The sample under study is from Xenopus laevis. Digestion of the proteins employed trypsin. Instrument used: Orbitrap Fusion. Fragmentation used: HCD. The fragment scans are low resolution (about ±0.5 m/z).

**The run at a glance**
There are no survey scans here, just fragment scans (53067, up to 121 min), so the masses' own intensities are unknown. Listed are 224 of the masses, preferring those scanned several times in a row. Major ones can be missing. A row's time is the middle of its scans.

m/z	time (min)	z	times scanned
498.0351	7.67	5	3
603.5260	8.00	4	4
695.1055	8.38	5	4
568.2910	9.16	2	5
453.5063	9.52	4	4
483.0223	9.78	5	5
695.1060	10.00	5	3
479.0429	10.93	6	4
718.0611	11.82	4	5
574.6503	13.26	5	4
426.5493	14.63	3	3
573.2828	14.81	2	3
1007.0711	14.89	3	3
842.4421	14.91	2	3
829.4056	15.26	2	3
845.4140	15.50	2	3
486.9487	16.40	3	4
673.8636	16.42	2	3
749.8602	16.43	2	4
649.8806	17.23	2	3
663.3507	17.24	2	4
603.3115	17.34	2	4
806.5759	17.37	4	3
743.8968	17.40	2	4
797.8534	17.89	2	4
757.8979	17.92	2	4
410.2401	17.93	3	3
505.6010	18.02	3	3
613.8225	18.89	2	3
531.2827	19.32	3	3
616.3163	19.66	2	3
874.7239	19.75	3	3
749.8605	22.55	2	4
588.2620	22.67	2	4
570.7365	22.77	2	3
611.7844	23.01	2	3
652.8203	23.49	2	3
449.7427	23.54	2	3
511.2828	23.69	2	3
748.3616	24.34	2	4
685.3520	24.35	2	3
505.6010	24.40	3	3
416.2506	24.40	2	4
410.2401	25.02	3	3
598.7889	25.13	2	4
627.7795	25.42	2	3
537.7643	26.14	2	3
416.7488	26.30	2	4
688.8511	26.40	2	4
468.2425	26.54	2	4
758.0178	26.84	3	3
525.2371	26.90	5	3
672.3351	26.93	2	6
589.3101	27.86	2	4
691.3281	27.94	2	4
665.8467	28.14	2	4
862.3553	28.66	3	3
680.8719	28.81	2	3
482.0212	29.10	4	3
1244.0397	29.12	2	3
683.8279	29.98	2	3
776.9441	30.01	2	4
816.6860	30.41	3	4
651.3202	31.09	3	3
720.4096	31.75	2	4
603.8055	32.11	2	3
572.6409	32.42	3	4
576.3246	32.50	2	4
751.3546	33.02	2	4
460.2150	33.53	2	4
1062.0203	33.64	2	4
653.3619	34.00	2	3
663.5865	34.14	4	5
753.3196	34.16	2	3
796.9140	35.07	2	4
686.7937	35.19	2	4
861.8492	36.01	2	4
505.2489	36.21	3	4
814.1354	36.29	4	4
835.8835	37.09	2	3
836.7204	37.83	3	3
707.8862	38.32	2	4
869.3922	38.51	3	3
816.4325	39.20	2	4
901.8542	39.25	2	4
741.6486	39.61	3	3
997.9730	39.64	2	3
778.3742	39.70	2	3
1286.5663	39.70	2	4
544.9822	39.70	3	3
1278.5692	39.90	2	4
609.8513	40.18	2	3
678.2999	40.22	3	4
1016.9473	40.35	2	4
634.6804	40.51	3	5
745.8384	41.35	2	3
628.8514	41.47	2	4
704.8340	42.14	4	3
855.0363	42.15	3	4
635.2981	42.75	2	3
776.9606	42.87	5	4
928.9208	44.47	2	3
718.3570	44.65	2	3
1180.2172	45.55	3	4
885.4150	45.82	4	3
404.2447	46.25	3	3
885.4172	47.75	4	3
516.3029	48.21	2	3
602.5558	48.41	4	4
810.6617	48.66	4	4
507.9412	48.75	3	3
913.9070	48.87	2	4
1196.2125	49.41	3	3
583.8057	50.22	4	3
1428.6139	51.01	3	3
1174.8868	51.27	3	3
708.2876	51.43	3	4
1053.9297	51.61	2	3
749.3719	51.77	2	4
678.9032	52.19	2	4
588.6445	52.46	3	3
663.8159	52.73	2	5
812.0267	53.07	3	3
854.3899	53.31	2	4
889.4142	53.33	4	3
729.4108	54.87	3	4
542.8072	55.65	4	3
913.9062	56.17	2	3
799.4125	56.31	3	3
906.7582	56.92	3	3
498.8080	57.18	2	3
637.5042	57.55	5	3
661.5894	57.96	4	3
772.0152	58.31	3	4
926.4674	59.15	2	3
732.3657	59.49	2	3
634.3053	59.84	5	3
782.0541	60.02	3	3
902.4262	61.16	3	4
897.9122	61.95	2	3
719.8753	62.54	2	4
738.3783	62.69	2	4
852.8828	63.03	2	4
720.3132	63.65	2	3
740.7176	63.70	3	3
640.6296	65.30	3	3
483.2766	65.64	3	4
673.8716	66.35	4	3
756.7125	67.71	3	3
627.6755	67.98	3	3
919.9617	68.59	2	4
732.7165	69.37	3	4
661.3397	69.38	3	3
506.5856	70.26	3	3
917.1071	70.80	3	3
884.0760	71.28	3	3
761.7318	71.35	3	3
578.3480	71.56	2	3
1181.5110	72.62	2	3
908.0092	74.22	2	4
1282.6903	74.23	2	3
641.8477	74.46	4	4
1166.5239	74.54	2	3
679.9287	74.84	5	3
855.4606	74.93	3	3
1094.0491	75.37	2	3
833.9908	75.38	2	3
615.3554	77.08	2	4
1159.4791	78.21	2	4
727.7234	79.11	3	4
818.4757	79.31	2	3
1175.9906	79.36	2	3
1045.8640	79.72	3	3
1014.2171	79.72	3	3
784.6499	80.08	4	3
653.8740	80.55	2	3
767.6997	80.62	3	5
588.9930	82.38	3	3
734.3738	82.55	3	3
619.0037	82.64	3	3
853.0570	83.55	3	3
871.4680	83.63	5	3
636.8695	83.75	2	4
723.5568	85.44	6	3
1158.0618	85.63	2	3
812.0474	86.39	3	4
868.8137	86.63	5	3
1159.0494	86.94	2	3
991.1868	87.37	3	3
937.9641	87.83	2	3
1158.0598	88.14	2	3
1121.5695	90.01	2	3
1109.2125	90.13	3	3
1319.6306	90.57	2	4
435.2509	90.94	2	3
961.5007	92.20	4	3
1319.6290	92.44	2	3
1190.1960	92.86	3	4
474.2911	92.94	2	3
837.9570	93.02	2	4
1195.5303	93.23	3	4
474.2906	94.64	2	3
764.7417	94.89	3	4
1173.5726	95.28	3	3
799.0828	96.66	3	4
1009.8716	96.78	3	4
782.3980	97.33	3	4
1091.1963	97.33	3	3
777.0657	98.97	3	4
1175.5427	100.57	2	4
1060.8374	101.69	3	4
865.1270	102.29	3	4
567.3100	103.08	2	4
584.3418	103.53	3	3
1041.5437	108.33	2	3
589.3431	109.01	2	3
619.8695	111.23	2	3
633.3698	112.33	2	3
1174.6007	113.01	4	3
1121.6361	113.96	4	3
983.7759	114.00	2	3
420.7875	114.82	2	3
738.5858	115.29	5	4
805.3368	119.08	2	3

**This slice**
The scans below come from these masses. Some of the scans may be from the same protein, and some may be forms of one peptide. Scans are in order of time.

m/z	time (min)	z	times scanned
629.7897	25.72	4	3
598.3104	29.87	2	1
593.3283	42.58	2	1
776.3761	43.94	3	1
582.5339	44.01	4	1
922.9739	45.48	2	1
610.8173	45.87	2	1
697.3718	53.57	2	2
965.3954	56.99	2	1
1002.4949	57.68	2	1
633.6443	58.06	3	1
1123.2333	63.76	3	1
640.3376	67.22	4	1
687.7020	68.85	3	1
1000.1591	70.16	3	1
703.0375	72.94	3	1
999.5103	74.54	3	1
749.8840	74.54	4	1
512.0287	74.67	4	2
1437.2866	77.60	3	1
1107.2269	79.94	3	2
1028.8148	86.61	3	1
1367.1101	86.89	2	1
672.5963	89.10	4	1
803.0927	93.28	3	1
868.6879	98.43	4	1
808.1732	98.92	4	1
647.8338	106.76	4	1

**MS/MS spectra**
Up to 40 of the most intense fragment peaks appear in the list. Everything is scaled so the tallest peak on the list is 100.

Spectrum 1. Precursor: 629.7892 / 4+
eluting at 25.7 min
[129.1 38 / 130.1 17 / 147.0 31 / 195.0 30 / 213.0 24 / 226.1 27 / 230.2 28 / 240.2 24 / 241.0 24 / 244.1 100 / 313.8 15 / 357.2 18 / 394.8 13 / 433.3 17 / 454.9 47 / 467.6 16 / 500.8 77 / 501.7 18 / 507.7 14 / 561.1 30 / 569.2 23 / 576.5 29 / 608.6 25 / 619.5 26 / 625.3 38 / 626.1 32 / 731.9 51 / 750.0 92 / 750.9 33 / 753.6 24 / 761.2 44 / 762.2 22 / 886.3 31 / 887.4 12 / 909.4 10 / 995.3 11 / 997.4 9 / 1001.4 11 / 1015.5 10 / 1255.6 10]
Fragment annotation: -
Plausible peptides: no peptide assigned

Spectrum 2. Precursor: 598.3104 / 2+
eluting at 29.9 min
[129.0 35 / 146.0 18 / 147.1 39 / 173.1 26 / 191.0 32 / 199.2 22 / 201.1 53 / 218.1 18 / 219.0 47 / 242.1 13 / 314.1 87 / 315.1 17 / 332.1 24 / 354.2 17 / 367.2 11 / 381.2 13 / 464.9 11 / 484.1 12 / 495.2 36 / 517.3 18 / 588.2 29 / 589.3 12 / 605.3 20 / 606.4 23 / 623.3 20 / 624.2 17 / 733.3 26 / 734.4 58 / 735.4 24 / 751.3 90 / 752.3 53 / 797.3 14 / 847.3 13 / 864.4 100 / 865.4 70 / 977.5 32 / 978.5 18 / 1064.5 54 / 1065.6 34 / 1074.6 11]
Fragment annotation: 147.1: y1, 218.1: y2, 381.2: y3, 495.2: y4, 623.3: y5, 751.3: y6, 864.4: y7, 977.5: y8, 1064.5: y9, 219.0: b2, 332.1: b3, 129.0: y1-18, 733.3: y6-18, 847.3: y7-17, 201.1: b2-18, 314.1: b3-18, 797.3: b7-18, 191.0: a2, 752.3: y6 isotope, 865.4: y7 isotope, 1065.6: y9 isotope
Plausible peptides:
#1 MSIIQQNYAK (prob. 99%)

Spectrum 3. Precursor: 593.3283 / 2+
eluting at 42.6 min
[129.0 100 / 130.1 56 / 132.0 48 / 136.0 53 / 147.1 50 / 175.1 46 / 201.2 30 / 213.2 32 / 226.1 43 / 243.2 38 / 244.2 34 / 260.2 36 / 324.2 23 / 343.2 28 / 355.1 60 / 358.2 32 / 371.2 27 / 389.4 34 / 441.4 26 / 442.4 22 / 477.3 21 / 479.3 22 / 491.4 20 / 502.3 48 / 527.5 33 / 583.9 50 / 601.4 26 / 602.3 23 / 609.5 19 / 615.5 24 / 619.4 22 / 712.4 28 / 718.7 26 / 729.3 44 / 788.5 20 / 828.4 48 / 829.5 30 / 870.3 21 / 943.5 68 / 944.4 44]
Fragment annotation: 147.1: y1, 260.2: y2, 389.4: y3, 502.3: y4, 601.4: y5, 729.3: y6, 828.4: y7, 943.5: y8, 243.2: b2, 358.2: b3, 129.0: y1-18, 371.2: y3-18, 712.4: y6-17, 226.1: b2-17, 829.5: y7 isotope, 944.4: y8 isotope
Plausible peptides:
#1 NQDVQVLELK (prob. 99%)

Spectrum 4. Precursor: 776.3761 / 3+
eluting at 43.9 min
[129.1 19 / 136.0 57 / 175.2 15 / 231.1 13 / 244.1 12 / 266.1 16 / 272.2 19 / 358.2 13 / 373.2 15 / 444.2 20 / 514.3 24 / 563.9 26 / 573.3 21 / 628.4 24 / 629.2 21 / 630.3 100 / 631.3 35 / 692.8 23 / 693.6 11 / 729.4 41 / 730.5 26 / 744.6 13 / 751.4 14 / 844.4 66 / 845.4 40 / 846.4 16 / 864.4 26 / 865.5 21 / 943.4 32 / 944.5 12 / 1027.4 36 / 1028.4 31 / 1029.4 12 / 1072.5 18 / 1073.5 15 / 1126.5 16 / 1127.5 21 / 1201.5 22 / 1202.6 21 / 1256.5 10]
Fragment annotation: 175.2: y1, 272.2: y2, 373.2: y3, 444.2: y4, 573.3: y5, 630.3: y6, 729.4: y7, 844.4: y8, 943.4: y9, 1072.5: y10, 1201.5: y11, 266.1: b2, 751.4: b7, 864.4: b8, 1027.4: b9, 514.3: b9(2+), 1126.5: b10, 563.9: b10(2+), 628.4: b11(2+), 692.8: b12(2+), 136.0: Y immonium, 631.3: y6 isotope, 845.4: y8 isotope, 944.5: y9 isotope, 1073.5: y10 isotope, 1202.6: y11 isotope
Plausible peptides:
#1 KHPDADSLYVEEVDVGEATPR (prob. 99%)

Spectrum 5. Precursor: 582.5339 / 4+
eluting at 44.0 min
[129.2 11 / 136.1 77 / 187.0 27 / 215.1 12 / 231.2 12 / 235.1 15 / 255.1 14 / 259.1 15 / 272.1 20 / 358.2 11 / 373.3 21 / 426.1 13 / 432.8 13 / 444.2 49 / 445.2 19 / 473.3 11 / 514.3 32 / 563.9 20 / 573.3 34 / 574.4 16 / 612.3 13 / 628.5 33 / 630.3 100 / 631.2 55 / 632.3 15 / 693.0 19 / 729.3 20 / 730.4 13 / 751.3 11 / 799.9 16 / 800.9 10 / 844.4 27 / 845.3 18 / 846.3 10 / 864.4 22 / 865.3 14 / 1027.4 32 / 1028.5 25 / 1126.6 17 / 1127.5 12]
Same neutral mass as scan 4, at another charge and at about the same time. Shared peaks include that scan's b12(2+), y2, y3, y4, y5, y6, y7 and y8.
Fragment annotation: 272.1: y2, 373.3: y3, 187.0: y3(2+), 444.2: y4, 573.3: y5, 630.3: y6, 729.3: y7, 844.4: y8, 751.3: b7, 864.4: b8, 432.8: b8(2+), 1027.4: b9, 514.3: b9(2+), 1126.6: b10, 563.9: b10(2+), 628.5: b11(2+), 693.0: b12(2+), 799.9: b14(2+), 255.1: y2-17, 426.1: y4-18, 612.3: y6-18, 136.1: Y immonium, 445.2: y4 isotope, 574.4: y5 isotope, 631.2: y6 isotope, 845.3: y8 isotope, 865.3: b8 isotope, 1127.5: b10 isotope
Plausible peptides:
#1 KHPDADSLYVEEVDVGEATPR (prob. 99%)

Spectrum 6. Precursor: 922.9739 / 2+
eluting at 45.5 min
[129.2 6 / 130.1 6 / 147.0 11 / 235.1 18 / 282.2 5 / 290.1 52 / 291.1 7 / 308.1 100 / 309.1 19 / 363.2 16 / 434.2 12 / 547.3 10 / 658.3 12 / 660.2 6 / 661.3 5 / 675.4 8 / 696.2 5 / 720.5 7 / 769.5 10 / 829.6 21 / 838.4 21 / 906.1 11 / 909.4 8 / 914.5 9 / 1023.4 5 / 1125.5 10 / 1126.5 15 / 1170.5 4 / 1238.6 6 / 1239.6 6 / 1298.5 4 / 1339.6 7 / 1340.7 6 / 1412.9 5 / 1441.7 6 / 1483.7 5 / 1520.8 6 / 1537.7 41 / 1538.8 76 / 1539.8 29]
Fragment annotation: 147.0: y1, 363.2: y3, 434.2: y4, 547.3: y5, 675.4: y6, 909.4: y8, 1125.5: y10, 1238.6: y11, 1339.6: y12, 1537.7: y14, 769.5: y14(2+), 838.4: y15(2+), 308.1: b3, 720.5: b7, 1023.4: b10, 1170.5: b11, 129.2: y1-18, 658.3: y6-17, 1520.8: y14-17, 290.1: b3-18, 1340.7: y12 isotope
Plausible peptides:
#1 GIHPTTISESFQLASEK (prob. 99%)

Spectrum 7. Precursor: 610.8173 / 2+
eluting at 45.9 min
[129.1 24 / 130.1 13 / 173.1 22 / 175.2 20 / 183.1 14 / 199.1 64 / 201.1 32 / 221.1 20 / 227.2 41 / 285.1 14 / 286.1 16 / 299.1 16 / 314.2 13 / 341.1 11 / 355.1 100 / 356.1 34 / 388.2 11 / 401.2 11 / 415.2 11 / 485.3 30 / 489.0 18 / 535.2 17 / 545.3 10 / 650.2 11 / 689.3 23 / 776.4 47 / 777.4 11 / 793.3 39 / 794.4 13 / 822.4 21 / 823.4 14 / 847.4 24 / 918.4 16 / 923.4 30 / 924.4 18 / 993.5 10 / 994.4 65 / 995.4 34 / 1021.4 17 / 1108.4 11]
Fragment annotation: 175.2: y1, 388.2: y4, 535.2: y5, 650.2: y6, 822.4: y8, 923.4: y9, 994.4: y10, 227.2: b2, 314.2: y3-17, 545.3: y11-18(2+), 199.1: a2, 823.4: y8 isotope, 924.4: y9 isotope, 995.4: y10 isotope
Plausible peptides:
#1 LLATGDDFGGVR (prob. 99%)

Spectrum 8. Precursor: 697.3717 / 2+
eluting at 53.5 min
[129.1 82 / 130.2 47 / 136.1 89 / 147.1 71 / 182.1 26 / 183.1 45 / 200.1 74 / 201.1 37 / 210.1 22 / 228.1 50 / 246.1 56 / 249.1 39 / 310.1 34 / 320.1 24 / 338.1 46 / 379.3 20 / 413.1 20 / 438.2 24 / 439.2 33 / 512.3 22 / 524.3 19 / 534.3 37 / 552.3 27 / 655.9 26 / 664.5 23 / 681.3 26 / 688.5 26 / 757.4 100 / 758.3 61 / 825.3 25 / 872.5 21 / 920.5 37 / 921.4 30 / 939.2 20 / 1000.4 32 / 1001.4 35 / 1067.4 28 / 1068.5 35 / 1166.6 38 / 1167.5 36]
Fragment annotation: 147.1: y1, 246.1: y2, 757.4: y7, 379.3: y7(2+), 920.5: y8, 1067.4: y9, 534.3: y9(2+), 1166.6: y10, 228.1: b2, 129.1: y1-18, 210.1: b2-18, 310.1: b3-17, 200.1: a2, 688.5: p-18(2+), 136.1: Y immonium, 758.3: y7 isotope
Plausible peptides:
#1 QVVFYPEEGVVK (prob. 99%)

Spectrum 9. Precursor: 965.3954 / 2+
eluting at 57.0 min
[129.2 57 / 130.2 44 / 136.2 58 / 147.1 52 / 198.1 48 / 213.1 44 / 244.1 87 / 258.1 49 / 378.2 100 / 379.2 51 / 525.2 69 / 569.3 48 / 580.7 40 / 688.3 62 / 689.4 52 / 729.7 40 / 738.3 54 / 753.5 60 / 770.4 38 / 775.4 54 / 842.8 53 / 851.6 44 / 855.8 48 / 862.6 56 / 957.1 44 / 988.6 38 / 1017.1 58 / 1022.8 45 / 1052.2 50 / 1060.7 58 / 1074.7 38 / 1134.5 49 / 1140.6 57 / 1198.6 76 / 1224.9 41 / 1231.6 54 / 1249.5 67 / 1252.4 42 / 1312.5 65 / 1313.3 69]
Fragment annotation: 147.1: y1, 378.2: y3, 525.2: y4, 688.3: y5, 775.4: y6, 1198.6: y9, 1312.5: y10, 244.1: b3, 129.2: y1-18, 136.2: Y immonium
Plausible peptides:
#1 EGGLNM(ox)NFM(ox)ESYFCQK (prob. 99%)

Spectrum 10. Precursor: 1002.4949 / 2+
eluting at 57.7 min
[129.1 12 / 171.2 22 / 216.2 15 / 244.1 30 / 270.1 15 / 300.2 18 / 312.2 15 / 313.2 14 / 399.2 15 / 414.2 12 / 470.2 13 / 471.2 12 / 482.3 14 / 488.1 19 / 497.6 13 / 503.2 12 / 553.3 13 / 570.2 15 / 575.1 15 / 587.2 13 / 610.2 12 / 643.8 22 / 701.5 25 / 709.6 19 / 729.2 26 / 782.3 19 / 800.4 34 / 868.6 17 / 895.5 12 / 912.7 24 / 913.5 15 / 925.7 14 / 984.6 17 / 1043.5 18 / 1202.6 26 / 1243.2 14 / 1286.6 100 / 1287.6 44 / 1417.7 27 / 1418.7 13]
Fragment annotation: 244.1: y2, 575.1: y5, 488.1: y9(2+), 1286.6: y12, 643.8: y12(2+), 1417.7: y13, 709.6: y13(2+), 171.2: b2, 270.1: b3, 587.2: b6, 129.1: y1-18, 1287.6: y12 isotope, 1418.7: y13 isotope
Plausible peptides:
#1 VAVSTEMPSQNTALAEMPK (prob. 90%)

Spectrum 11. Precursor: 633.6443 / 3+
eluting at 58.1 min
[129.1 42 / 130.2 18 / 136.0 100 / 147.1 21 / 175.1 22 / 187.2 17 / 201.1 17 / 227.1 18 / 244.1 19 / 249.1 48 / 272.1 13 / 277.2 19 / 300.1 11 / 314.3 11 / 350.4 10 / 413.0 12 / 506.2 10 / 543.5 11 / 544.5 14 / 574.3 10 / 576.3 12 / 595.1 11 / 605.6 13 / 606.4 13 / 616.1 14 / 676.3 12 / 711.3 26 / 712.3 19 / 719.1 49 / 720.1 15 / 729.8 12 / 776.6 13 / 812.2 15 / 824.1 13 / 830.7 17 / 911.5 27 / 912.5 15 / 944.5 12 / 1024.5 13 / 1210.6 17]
Fragment annotation: 175.1: y1, 574.3: y4, 711.3: y5, 911.5: y7, 1024.5: y8, 1210.6: y9, 605.6: y9(2+), 719.1: y11(2+), 776.6: y12(2+), 812.2: y13(2+), 277.2: b2, 595.1: b10(2+), 272.1: y2-18, 249.1: a2, 136.0: Y immonium, 912.5: y7 isotope
Plausible peptides:
#1 YLADPEWLSIHHFDR (prob. 99%)

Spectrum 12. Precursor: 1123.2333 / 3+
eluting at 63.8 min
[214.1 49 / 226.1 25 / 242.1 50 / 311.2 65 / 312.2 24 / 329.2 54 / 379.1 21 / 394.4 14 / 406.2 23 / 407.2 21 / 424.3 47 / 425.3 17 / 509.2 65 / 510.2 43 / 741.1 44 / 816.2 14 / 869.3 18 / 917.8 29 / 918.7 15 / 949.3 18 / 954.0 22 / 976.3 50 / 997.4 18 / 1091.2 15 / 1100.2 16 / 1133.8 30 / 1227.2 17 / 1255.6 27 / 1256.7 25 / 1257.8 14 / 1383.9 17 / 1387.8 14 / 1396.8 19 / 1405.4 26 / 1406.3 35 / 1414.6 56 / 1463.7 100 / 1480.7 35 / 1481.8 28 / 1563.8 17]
Fragment annotation: 509.2: y5, 1255.6: y12, 1383.9: y13, 1480.7: y14, 741.1: y14(2+), 917.8: y18(2+), 1463.7: y30(2+), 976.3: y30(3+), 1563.8: y32(2+), 242.1: b2, 329.2: b3, 816.2: b17(2+), 226.1: y2-18, 1406.3: y29-18(2+), 311.2: b3-18, 424.3: b4-18, 214.1: a2, 869.3: y17(2+) or y18-98(2+), 1414.6: b15-18 or y30-98(2+), 1256.7: y12 isotope, 1481.8: y14 isotope
Plausible peptides:
#1 QISIPASTSANSSTSTPVSAPQPAPVKSS(ph)PPAPK (prob. 75%)
#2 QISIPASTSANSSTSTPVSAPQPAPVKS(ph)SPPAPK (prob. 10%)
Same sequence; the site is what is uncertain.

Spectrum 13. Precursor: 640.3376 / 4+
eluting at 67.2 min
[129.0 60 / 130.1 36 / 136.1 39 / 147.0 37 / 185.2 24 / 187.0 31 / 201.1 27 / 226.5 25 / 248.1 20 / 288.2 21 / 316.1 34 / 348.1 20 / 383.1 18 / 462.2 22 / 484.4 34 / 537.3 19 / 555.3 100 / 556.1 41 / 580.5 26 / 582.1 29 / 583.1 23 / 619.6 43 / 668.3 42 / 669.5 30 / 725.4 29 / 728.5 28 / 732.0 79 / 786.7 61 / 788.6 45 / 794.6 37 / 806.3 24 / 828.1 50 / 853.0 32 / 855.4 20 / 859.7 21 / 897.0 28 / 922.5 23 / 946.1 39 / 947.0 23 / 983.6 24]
Fragment annotation: 147.0: y1, 348.1: y3, 732.0: y12(2+), 788.6: y13(2+), 853.0: y14(2+), 946.1: y16(2+), 484.4: b4, 555.3: b5, 668.3: b6, 725.4: b7, 983.6: b9, 619.6: b16(3+), 537.3: b5-18, 855.4: b15-18(2+), 129.0: a1 or y1-18, 556.1: b5 isotope
Plausible peptides:
#1 RVVEALGEELFM(ox)EAHKEILNSK (prob. 99%)

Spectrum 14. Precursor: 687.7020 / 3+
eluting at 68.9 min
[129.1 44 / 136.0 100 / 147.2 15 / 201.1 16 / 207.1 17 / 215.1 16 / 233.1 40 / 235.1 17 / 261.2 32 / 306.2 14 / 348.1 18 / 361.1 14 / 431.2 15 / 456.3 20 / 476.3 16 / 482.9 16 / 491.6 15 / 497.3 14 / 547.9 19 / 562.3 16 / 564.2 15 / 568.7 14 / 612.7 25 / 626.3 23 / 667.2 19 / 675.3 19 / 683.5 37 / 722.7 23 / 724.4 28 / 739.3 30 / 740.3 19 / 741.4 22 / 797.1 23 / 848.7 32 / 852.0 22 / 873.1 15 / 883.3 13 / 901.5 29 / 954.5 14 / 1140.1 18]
Fragment annotation: 147.2: y1, 348.1: y3, 626.3: y5, 739.3: y6, 497.3: b4, 306.2: b5(2+), 724.4: b6, 491.6: b8(2+), 547.9: b9(2+), 612.7: b10(2+), 129.1: y1-18, 848.7: b14-18(2+), 233.1: a2, 261.2: y2 or b2
Plausible peptides:
#1 FLVHNIKELEVLM(ox)MSNK (prob. 55%)
#2 FLVHNIKELEVLMM(ox)SNK (prob. 40%)
Same sequence; the site is what is uncertain.

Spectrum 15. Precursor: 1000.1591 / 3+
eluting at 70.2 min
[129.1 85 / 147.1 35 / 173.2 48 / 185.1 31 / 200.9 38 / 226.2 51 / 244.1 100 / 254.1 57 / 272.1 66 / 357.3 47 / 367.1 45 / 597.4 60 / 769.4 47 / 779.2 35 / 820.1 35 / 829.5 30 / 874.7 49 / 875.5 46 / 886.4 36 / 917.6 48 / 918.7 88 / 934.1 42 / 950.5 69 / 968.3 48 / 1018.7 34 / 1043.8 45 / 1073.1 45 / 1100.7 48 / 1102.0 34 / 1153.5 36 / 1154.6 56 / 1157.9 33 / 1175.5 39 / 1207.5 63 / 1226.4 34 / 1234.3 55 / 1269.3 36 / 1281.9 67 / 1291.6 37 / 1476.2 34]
Fragment annotation: 147.1: y1, 244.1: y2, 597.4: y5, 769.4: y7, 918.7: y17(2+), 968.3: y18(2+), 1018.7: y19(2+), 1234.3: y23(2+), 185.1: b2, 272.1: b3, 129.1: y1-18, 226.2: y2-18, 254.1: b3-18
Plausible peptides:
#1 LASLFGMDQTVSGPGNESFQYTAPKQPK (prob. 90%)

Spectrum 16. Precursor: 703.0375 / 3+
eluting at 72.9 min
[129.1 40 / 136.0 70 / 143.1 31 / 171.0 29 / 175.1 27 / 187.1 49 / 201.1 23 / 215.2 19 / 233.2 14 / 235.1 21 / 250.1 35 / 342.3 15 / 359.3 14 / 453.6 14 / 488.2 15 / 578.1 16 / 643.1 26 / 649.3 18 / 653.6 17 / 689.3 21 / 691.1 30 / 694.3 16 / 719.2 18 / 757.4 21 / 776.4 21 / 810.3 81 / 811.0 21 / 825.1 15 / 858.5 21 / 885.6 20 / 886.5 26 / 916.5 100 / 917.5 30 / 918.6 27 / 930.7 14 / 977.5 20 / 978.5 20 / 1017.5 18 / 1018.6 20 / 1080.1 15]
Fragment annotation: 175.1: y1, 488.2: y4, 136.0: b2(2+), 342.3: b3, 578.1: b5, 810.3: b14(2+), 916.5: b16(2+), 825.1: y14-18(2+), 129.1: a1
Plausible peptides:
#1 RNAVHLRWVGEGFPPDTR (prob. 65%)

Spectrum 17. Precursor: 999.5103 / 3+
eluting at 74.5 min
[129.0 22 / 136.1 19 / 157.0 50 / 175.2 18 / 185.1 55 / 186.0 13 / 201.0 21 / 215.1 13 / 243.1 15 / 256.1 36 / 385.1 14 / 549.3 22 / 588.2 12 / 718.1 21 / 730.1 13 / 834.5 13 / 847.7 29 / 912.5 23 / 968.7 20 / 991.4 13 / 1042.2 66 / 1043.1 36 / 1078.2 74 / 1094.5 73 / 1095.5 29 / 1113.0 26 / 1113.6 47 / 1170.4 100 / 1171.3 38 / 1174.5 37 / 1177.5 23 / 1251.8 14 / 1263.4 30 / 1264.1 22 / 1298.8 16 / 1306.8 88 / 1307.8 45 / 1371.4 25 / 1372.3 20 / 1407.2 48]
Fragment annotation: 175.2: y1, 549.3: y4, 834.5: y7, 1177.5: y10, 718.1: y12(2+), 847.7: y15(2+), 912.5: y16(2+), 968.7: y17(2+), 1042.2: y18(2+), 1113.0: y20(2+), 1170.4: y21(2+), 1263.4: y22(2+), 1306.8: y23(2+), 1371.4: y24(2+), 1407.2: y25(2+), 185.1: b2, 256.1: b3, 385.1: b4, 1174.5: b11, 157.0: a2 or y1-18
Plausible peptides:
#1 ALAESWNAAFLESTAKENQTAVDVFKR (prob. 99%)

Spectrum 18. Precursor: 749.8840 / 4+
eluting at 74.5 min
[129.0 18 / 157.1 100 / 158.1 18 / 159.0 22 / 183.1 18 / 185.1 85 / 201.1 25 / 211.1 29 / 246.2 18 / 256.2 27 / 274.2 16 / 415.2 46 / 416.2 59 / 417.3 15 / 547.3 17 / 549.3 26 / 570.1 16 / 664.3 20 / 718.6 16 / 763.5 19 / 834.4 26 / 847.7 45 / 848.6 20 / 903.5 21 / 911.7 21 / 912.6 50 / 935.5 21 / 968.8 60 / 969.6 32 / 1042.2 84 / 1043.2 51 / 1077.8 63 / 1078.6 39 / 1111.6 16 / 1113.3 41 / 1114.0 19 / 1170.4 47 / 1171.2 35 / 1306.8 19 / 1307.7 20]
Same neutral mass as scan 17, at another charge and at about the same time. Recurring here: scan 17's y4, y7, y15(2+), y17(2+), y18(2+), y20(2+), y21(2+) and y23(2+).
Fragment annotation: 549.3: y4, 664.3: y5, 763.5: y6, 834.4: y7, 935.5: y8, 847.7: y15(2+), 911.7: y16(2+), 968.8: y17(2+), 1042.2: y18(2+), 1077.8: y19(2+), 1113.3: y20(2+), 1170.4: y21(2+), 1306.8: y23(2+), 185.1: b2, 256.2: b3, 157.1: a2 or y1-18, 159.0: W immonium
Plausible peptides:
#1 ALAESWNAAFLESTAKENQTAVDVFKR (prob. 99%)

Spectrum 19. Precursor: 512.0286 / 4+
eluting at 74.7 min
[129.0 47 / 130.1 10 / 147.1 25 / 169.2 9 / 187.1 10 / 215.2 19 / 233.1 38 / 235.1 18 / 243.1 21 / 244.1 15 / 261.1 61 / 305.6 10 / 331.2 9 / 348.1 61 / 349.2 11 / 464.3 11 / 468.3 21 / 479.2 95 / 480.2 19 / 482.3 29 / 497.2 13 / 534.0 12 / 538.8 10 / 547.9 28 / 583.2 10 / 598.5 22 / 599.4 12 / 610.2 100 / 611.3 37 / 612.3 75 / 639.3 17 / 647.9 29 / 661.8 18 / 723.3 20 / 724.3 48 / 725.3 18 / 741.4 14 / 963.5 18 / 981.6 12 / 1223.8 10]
Fragment annotation: 147.1: y1, 348.1: y3, 479.2: y4, 610.2: y5, 305.6: y5(2+), 723.3: y6, 497.2: b4, 724.3: b6, 981.6: b8, 547.9: b9(2+), 612.3: b10(2+), 129.0: y1-18, 331.2: y3-17, 963.5: b8-18, 482.3: b8-18(2+), 538.8: b9-18(2+), 233.1: a2, 243.1: b2-18 or y2-18, 261.1: y2 or b2, 661.8: b11(2+) or y11(2+), 480.2: y4 isotope, 725.3: b6 isotope
Plausible peptides:
#1 FLVHNIKELEVLMMSNK (prob. 99%)

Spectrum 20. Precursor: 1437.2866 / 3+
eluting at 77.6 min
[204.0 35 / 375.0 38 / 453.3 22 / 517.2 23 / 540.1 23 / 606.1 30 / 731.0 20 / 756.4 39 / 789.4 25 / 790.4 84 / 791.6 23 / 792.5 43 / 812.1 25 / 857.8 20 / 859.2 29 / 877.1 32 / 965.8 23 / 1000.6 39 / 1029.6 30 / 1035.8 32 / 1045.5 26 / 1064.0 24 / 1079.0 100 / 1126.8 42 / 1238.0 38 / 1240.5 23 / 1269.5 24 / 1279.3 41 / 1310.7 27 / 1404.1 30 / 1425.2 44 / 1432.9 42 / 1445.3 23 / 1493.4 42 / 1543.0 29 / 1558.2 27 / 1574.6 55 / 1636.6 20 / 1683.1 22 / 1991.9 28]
Fragment annotation: 790.4: y7, 517.2: y9(2+), 1310.7: y11, 792.5: y14(2+), 1045.5: b9
Plausible peptides:
#1 HGVDFNPDYVDPTEETSSYPNYPTASDDYQNPPFTNSK as its M+1 isotope (prob. 45%)
#2 HGVDFNPDYVDPTEETSSYPN(deam)YPTASDDYQNPPFTNSK (prob. 10%)
A deamidated peptide is hard to tell from a heavier isotope of the unmodified one.

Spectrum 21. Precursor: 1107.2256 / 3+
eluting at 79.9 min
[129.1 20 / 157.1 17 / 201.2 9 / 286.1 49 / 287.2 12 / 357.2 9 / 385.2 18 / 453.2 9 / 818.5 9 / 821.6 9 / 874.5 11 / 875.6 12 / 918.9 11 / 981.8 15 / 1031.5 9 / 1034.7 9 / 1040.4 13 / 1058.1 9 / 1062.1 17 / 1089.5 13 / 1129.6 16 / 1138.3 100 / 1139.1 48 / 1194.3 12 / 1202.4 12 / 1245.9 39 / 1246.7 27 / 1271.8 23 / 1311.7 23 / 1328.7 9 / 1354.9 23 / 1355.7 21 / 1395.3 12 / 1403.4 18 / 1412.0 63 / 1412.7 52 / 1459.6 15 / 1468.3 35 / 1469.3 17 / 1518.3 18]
Fragment annotation: 821.6: y8, 875.6: y16(2+), 918.9: y17(2+), 1040.4: y19(2+), 1089.5: y20(2+), 1138.3: y21(2+), 1202.4: y22(2+), 1245.9: y23(2+), 874.5: y24(3+), 1354.9: y25(2+), 1412.0: y26(2+), 1468.3: y27(2+), 1518.3: y28(2+), 157.1: b2, 286.1: b3, 385.2: b4, 357.2: a4, 129.1: a2 or y1-18, 1031.5: y19-17(2+) or y19-18(2+)
Plausible peptides:
#1 GVEVLNSMSQPVELSDRETLLNSATTSLNSK (prob. 90%)

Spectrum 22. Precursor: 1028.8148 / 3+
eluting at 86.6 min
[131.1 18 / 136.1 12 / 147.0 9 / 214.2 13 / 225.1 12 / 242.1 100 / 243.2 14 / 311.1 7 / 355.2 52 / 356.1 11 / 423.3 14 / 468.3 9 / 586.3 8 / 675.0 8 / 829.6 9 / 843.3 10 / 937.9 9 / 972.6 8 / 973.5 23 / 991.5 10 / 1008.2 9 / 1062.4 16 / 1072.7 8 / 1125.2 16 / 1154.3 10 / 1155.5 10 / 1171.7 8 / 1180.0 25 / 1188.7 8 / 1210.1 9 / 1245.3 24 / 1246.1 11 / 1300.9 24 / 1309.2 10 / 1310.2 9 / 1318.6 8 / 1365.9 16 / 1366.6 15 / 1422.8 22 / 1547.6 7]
Fragment annotation: 147.0: y1, 423.3: y3, 586.3: y4, 991.5: y7, 1154.3: y8, 1547.6: y11, 843.3: y12(2+), 972.6: y14(2+), 1188.7: y18(2+), 1245.3: y19(2+), 1309.2: y20(2+), 1365.9: y21(2+), 242.1: b2, 355.2: b3, 468.3: b4, 225.1: b2-17, 214.2: a2, 1180.0: y18-17(2+) or y18-18(2+), 136.1: Y immonium, 356.1: b3 isotope
Plausible peptides:
#1 IQLLQLQSTDPYHDDYYYQNYFEK (prob. 99%)

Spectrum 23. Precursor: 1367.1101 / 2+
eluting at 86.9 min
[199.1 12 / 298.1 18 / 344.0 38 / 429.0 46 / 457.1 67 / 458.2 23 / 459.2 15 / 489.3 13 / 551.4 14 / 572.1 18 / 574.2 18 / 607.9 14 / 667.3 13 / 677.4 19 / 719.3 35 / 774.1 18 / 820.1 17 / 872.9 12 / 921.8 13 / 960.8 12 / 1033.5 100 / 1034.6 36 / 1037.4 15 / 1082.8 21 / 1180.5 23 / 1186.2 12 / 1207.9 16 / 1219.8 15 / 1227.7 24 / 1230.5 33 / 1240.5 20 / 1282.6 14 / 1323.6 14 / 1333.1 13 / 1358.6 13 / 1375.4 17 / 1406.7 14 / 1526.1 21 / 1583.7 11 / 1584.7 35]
Fragment annotation: 574.2: y5, 677.4: y6, 1033.5: y9, 1180.5: y10, 1583.7: y15, 344.0: b3, 457.1: b4, 572.1: b5, 719.3: b6, 458.2: b4 isotope, 1034.6: y9 isotope
Plausible peptides:
#1 (ac)-ADDIDFTSGDAGASSTFPMQCSALRK (prob. 90%)

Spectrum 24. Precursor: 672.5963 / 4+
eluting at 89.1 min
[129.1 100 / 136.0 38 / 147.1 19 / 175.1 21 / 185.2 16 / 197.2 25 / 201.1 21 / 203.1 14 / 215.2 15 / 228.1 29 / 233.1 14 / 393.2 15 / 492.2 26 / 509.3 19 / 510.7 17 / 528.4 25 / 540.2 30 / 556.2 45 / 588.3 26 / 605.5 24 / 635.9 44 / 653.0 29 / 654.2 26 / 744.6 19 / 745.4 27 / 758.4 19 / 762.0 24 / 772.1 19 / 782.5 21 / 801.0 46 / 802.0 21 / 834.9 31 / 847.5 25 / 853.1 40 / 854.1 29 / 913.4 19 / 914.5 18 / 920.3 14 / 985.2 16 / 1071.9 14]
Fragment annotation: 175.1: y1, 393.2: y3, 197.2: y3(2+), 556.2: y4, 782.5: y6, 913.4: y7, 228.1: b2, 509.3: b5, 758.4: b14(2+), 635.9: b18(3+), 136.0: Y immonium
Plausible peptides:
#1 KVPALKDGDFLMAESTAMLLYM(ox)AR (prob. 90%)

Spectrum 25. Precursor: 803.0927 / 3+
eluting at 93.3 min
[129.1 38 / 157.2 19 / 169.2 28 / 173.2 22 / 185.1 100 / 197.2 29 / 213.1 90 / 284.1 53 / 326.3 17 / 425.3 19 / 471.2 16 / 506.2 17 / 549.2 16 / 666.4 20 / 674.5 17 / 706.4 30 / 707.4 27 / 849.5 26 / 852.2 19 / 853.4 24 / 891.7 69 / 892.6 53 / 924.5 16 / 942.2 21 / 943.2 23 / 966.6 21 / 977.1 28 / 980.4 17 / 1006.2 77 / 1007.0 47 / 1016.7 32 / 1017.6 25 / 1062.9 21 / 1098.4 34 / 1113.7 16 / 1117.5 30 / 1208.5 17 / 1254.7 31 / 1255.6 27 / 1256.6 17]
Fragment annotation: 706.4: y6, 853.4: y7, 1117.5: y9, 1254.7: y10, 891.7: y15(2+), 942.2: y16(2+), 1006.2: y18(2+), 1062.9: y19(2+), 1098.4: y20(2+), 213.1: b2, 284.1: b3, 185.1: a2, 1016.7: b19(2+) or y8, 1255.6: y10 isotope
Plausible peptides:
#1 VLALGATPESTLHTYFPSFLSR (prob. 99%)

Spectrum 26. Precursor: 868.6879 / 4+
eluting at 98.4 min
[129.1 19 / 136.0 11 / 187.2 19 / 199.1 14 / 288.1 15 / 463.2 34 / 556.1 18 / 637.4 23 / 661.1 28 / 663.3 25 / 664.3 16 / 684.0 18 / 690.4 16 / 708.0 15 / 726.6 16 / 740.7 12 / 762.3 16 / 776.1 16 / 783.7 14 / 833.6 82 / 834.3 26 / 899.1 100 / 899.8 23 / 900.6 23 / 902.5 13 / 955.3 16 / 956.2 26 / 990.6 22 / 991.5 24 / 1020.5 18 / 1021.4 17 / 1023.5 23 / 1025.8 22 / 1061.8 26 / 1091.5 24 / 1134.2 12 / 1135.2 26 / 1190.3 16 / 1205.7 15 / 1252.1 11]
Fragment annotation: 463.2: y5, 663.3: y7, 762.3: y8, 1020.5: y10, 1091.5: y11, 740.7: b14(2+), 776.1: b15(2+), 833.6: b16(2+), 899.1: b17(2+), 955.3: b18(2+), 637.4: b18(3+), 991.5: b19(2+), 661.1: b19(3+), 129.1: y1-18
Plausible peptides:
#1 TIGAKPVAHIDQFTADMLASAELAEEVSLN(deam)GSGK (prob. 80%)

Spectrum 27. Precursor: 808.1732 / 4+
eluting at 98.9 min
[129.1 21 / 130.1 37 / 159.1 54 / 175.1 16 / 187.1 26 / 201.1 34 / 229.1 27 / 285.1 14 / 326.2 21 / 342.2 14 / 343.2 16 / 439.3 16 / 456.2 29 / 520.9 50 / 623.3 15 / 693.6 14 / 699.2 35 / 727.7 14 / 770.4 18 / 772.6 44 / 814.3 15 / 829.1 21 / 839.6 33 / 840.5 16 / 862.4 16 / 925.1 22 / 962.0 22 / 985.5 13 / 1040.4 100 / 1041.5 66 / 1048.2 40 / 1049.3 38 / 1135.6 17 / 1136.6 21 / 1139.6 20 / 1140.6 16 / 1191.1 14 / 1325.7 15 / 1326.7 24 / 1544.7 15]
Fragment annotation: 175.1: y1, 343.2: y3, 456.2: y4, 699.2: y6, 814.3: y7, 1040.4: y9, 520.9: y9(2+), 1139.6: y10, 1325.7: y11, 772.6: y13(2+), 829.1: y14(2+), 1048.2: y19(2+), 862.4: b8, 326.2: y3-17, 439.3: y4-17, 962.0: y17-18(2+), 187.1: a2, 229.1: y2-17 or y4(2+), 159.1: W immonium, 1041.5: y9 isotope, 1140.6: y10 isotope
Plausible peptides:
#1 ITGIKDFSWSPGGNIIAFWVPEDKDIPAR (prob. 90%)

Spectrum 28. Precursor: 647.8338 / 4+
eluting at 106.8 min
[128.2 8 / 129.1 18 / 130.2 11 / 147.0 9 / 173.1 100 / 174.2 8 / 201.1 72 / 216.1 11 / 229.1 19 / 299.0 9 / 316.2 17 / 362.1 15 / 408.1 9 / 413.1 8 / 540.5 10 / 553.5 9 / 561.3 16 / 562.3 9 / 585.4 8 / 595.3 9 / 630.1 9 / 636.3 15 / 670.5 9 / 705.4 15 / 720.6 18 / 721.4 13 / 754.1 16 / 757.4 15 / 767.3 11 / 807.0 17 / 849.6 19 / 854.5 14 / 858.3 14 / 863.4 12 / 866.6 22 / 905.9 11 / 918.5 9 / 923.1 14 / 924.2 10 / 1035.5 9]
Fragment annotation: -
Plausible peptides: none found

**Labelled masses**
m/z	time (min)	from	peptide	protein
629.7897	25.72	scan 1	unlabelled	-
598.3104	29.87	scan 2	MSIIQQNYAK	atp6v1g1.L
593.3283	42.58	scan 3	NQDVQVLELK	tpr
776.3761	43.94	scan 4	KHPDADSLYVEEVDVGEATPR	aimp1.S
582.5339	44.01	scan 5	KHPDADSLYVEEVDVGEATPR	aimp1.S
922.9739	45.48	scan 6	GIHPTTISESFQLASEK	cct4.L
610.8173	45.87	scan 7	LLATGDDFGGVR	eml2.L
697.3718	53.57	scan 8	QVVFYPEEGVVK	eml2.L
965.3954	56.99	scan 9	EGGLNM(ox)NFM(ox)ESYFCQK	DSG1 of Homo sapiens, a contaminant
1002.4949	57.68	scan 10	VAVSTEMPSQNTALAEMPK	aurkb-a
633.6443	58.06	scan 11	YLADPEWLSIHHFDR	skiv2l.L
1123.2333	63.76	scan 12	QISIPASTSANSSTSTPVSAPQPAPVKSS(ph)PPAPK (site uncertain)	a variant or close relative of aimp1.S
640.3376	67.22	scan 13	RVVEALGEELFM(ox)EAHKEILNSK	gstt1.L
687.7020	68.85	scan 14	FLVHNIKELEVLM(ox)MSNK (site uncertain)	60S ribosomal protein L32 (A0A974D5Y4)
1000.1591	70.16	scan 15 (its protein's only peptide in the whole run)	LASLFGMDQTVSGPGNESFQYTAPKQPK	fkbp15.L (rests on one peptide)
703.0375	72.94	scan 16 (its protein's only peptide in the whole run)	RNAVHLRWVGEGFPPDTR (uncertain)	CCHC-type domain-containing protein (A0A974HRR4), if the peptide is right (rests on one peptide)
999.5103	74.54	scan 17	ALAESWNAAFLESTAKENQTAVDVFKR	rheb.S
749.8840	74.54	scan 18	ALAESWNAAFLESTAKENQTAVDVFKR	rheb.S
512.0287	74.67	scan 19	FLVHNIKELEVLMMSNK	60S ribosomal protein L32 (A0A974D5Y4)
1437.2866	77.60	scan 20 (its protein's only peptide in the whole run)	HGVDFNPDYVDPTEETSSYPNYPTASDDYQNPPFTNSK as its M+1 isotope (only a guess)	Synaptogyrin (A0A1L8ETQ3), if the peptide is right (rests on one peptide)
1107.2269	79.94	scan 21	GVEVLNSMSQPVELSDRETLLNSATTSLNSK	cct4.L
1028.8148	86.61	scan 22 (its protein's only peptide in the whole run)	IQLLQLQSTDPYHDDYYYQNYFEK	patl1 (rests on one peptide)
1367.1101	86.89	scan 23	(ac)-ADDIDFTSGDAGASSTFPMQCSALRK	eif5a.L
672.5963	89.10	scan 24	KVPALKDGDFLMAESTAMLLYM(ox)AR	gstt1.L
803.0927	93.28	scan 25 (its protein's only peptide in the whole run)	VLALGATPESTLHTYFPSFLSR	tmem214-b (rests on one peptide)
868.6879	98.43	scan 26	TIGAKPVAHIDQFTADMLASAELAEEVSLN(deam)GSGK (uncertain)	cct4.L, if the peptide is right
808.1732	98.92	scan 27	ITGIKDFSWSPGGNIIAFWVPEDKDIPAR	eif3b
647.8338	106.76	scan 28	unlabelled	-

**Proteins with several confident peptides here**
- Scans 4, 5 and 12: 2 peptides of Aminoacyl tRNA synthetase complex-interacting multifunctional protein 1 S homeolog isoform X1 (aimp1.S, A0A8J0TR51) or of its close relatives.
- Scans 6 and 21: 2 peptides of T-complex protein 1 subunit delta (cct4.L, Q6GN66). These scans cover residues 127-174 of its 539 residues. Scan 26 may belong here too.
- Scans 7 and 8: 2 peptides of Echinoderm microtubule associated protein like 2 L homeolog isoform X1 (eml2.L, A0A8J1LFX4). These scans cover residues 209-220 and 796-807 of its 858 residues.
- Scans 13 and 24: 2 peptides of glutathione transferase (gstt1.L, Q6INS0). These scans cover residues 54-77 and 198-219 of its 242 residues.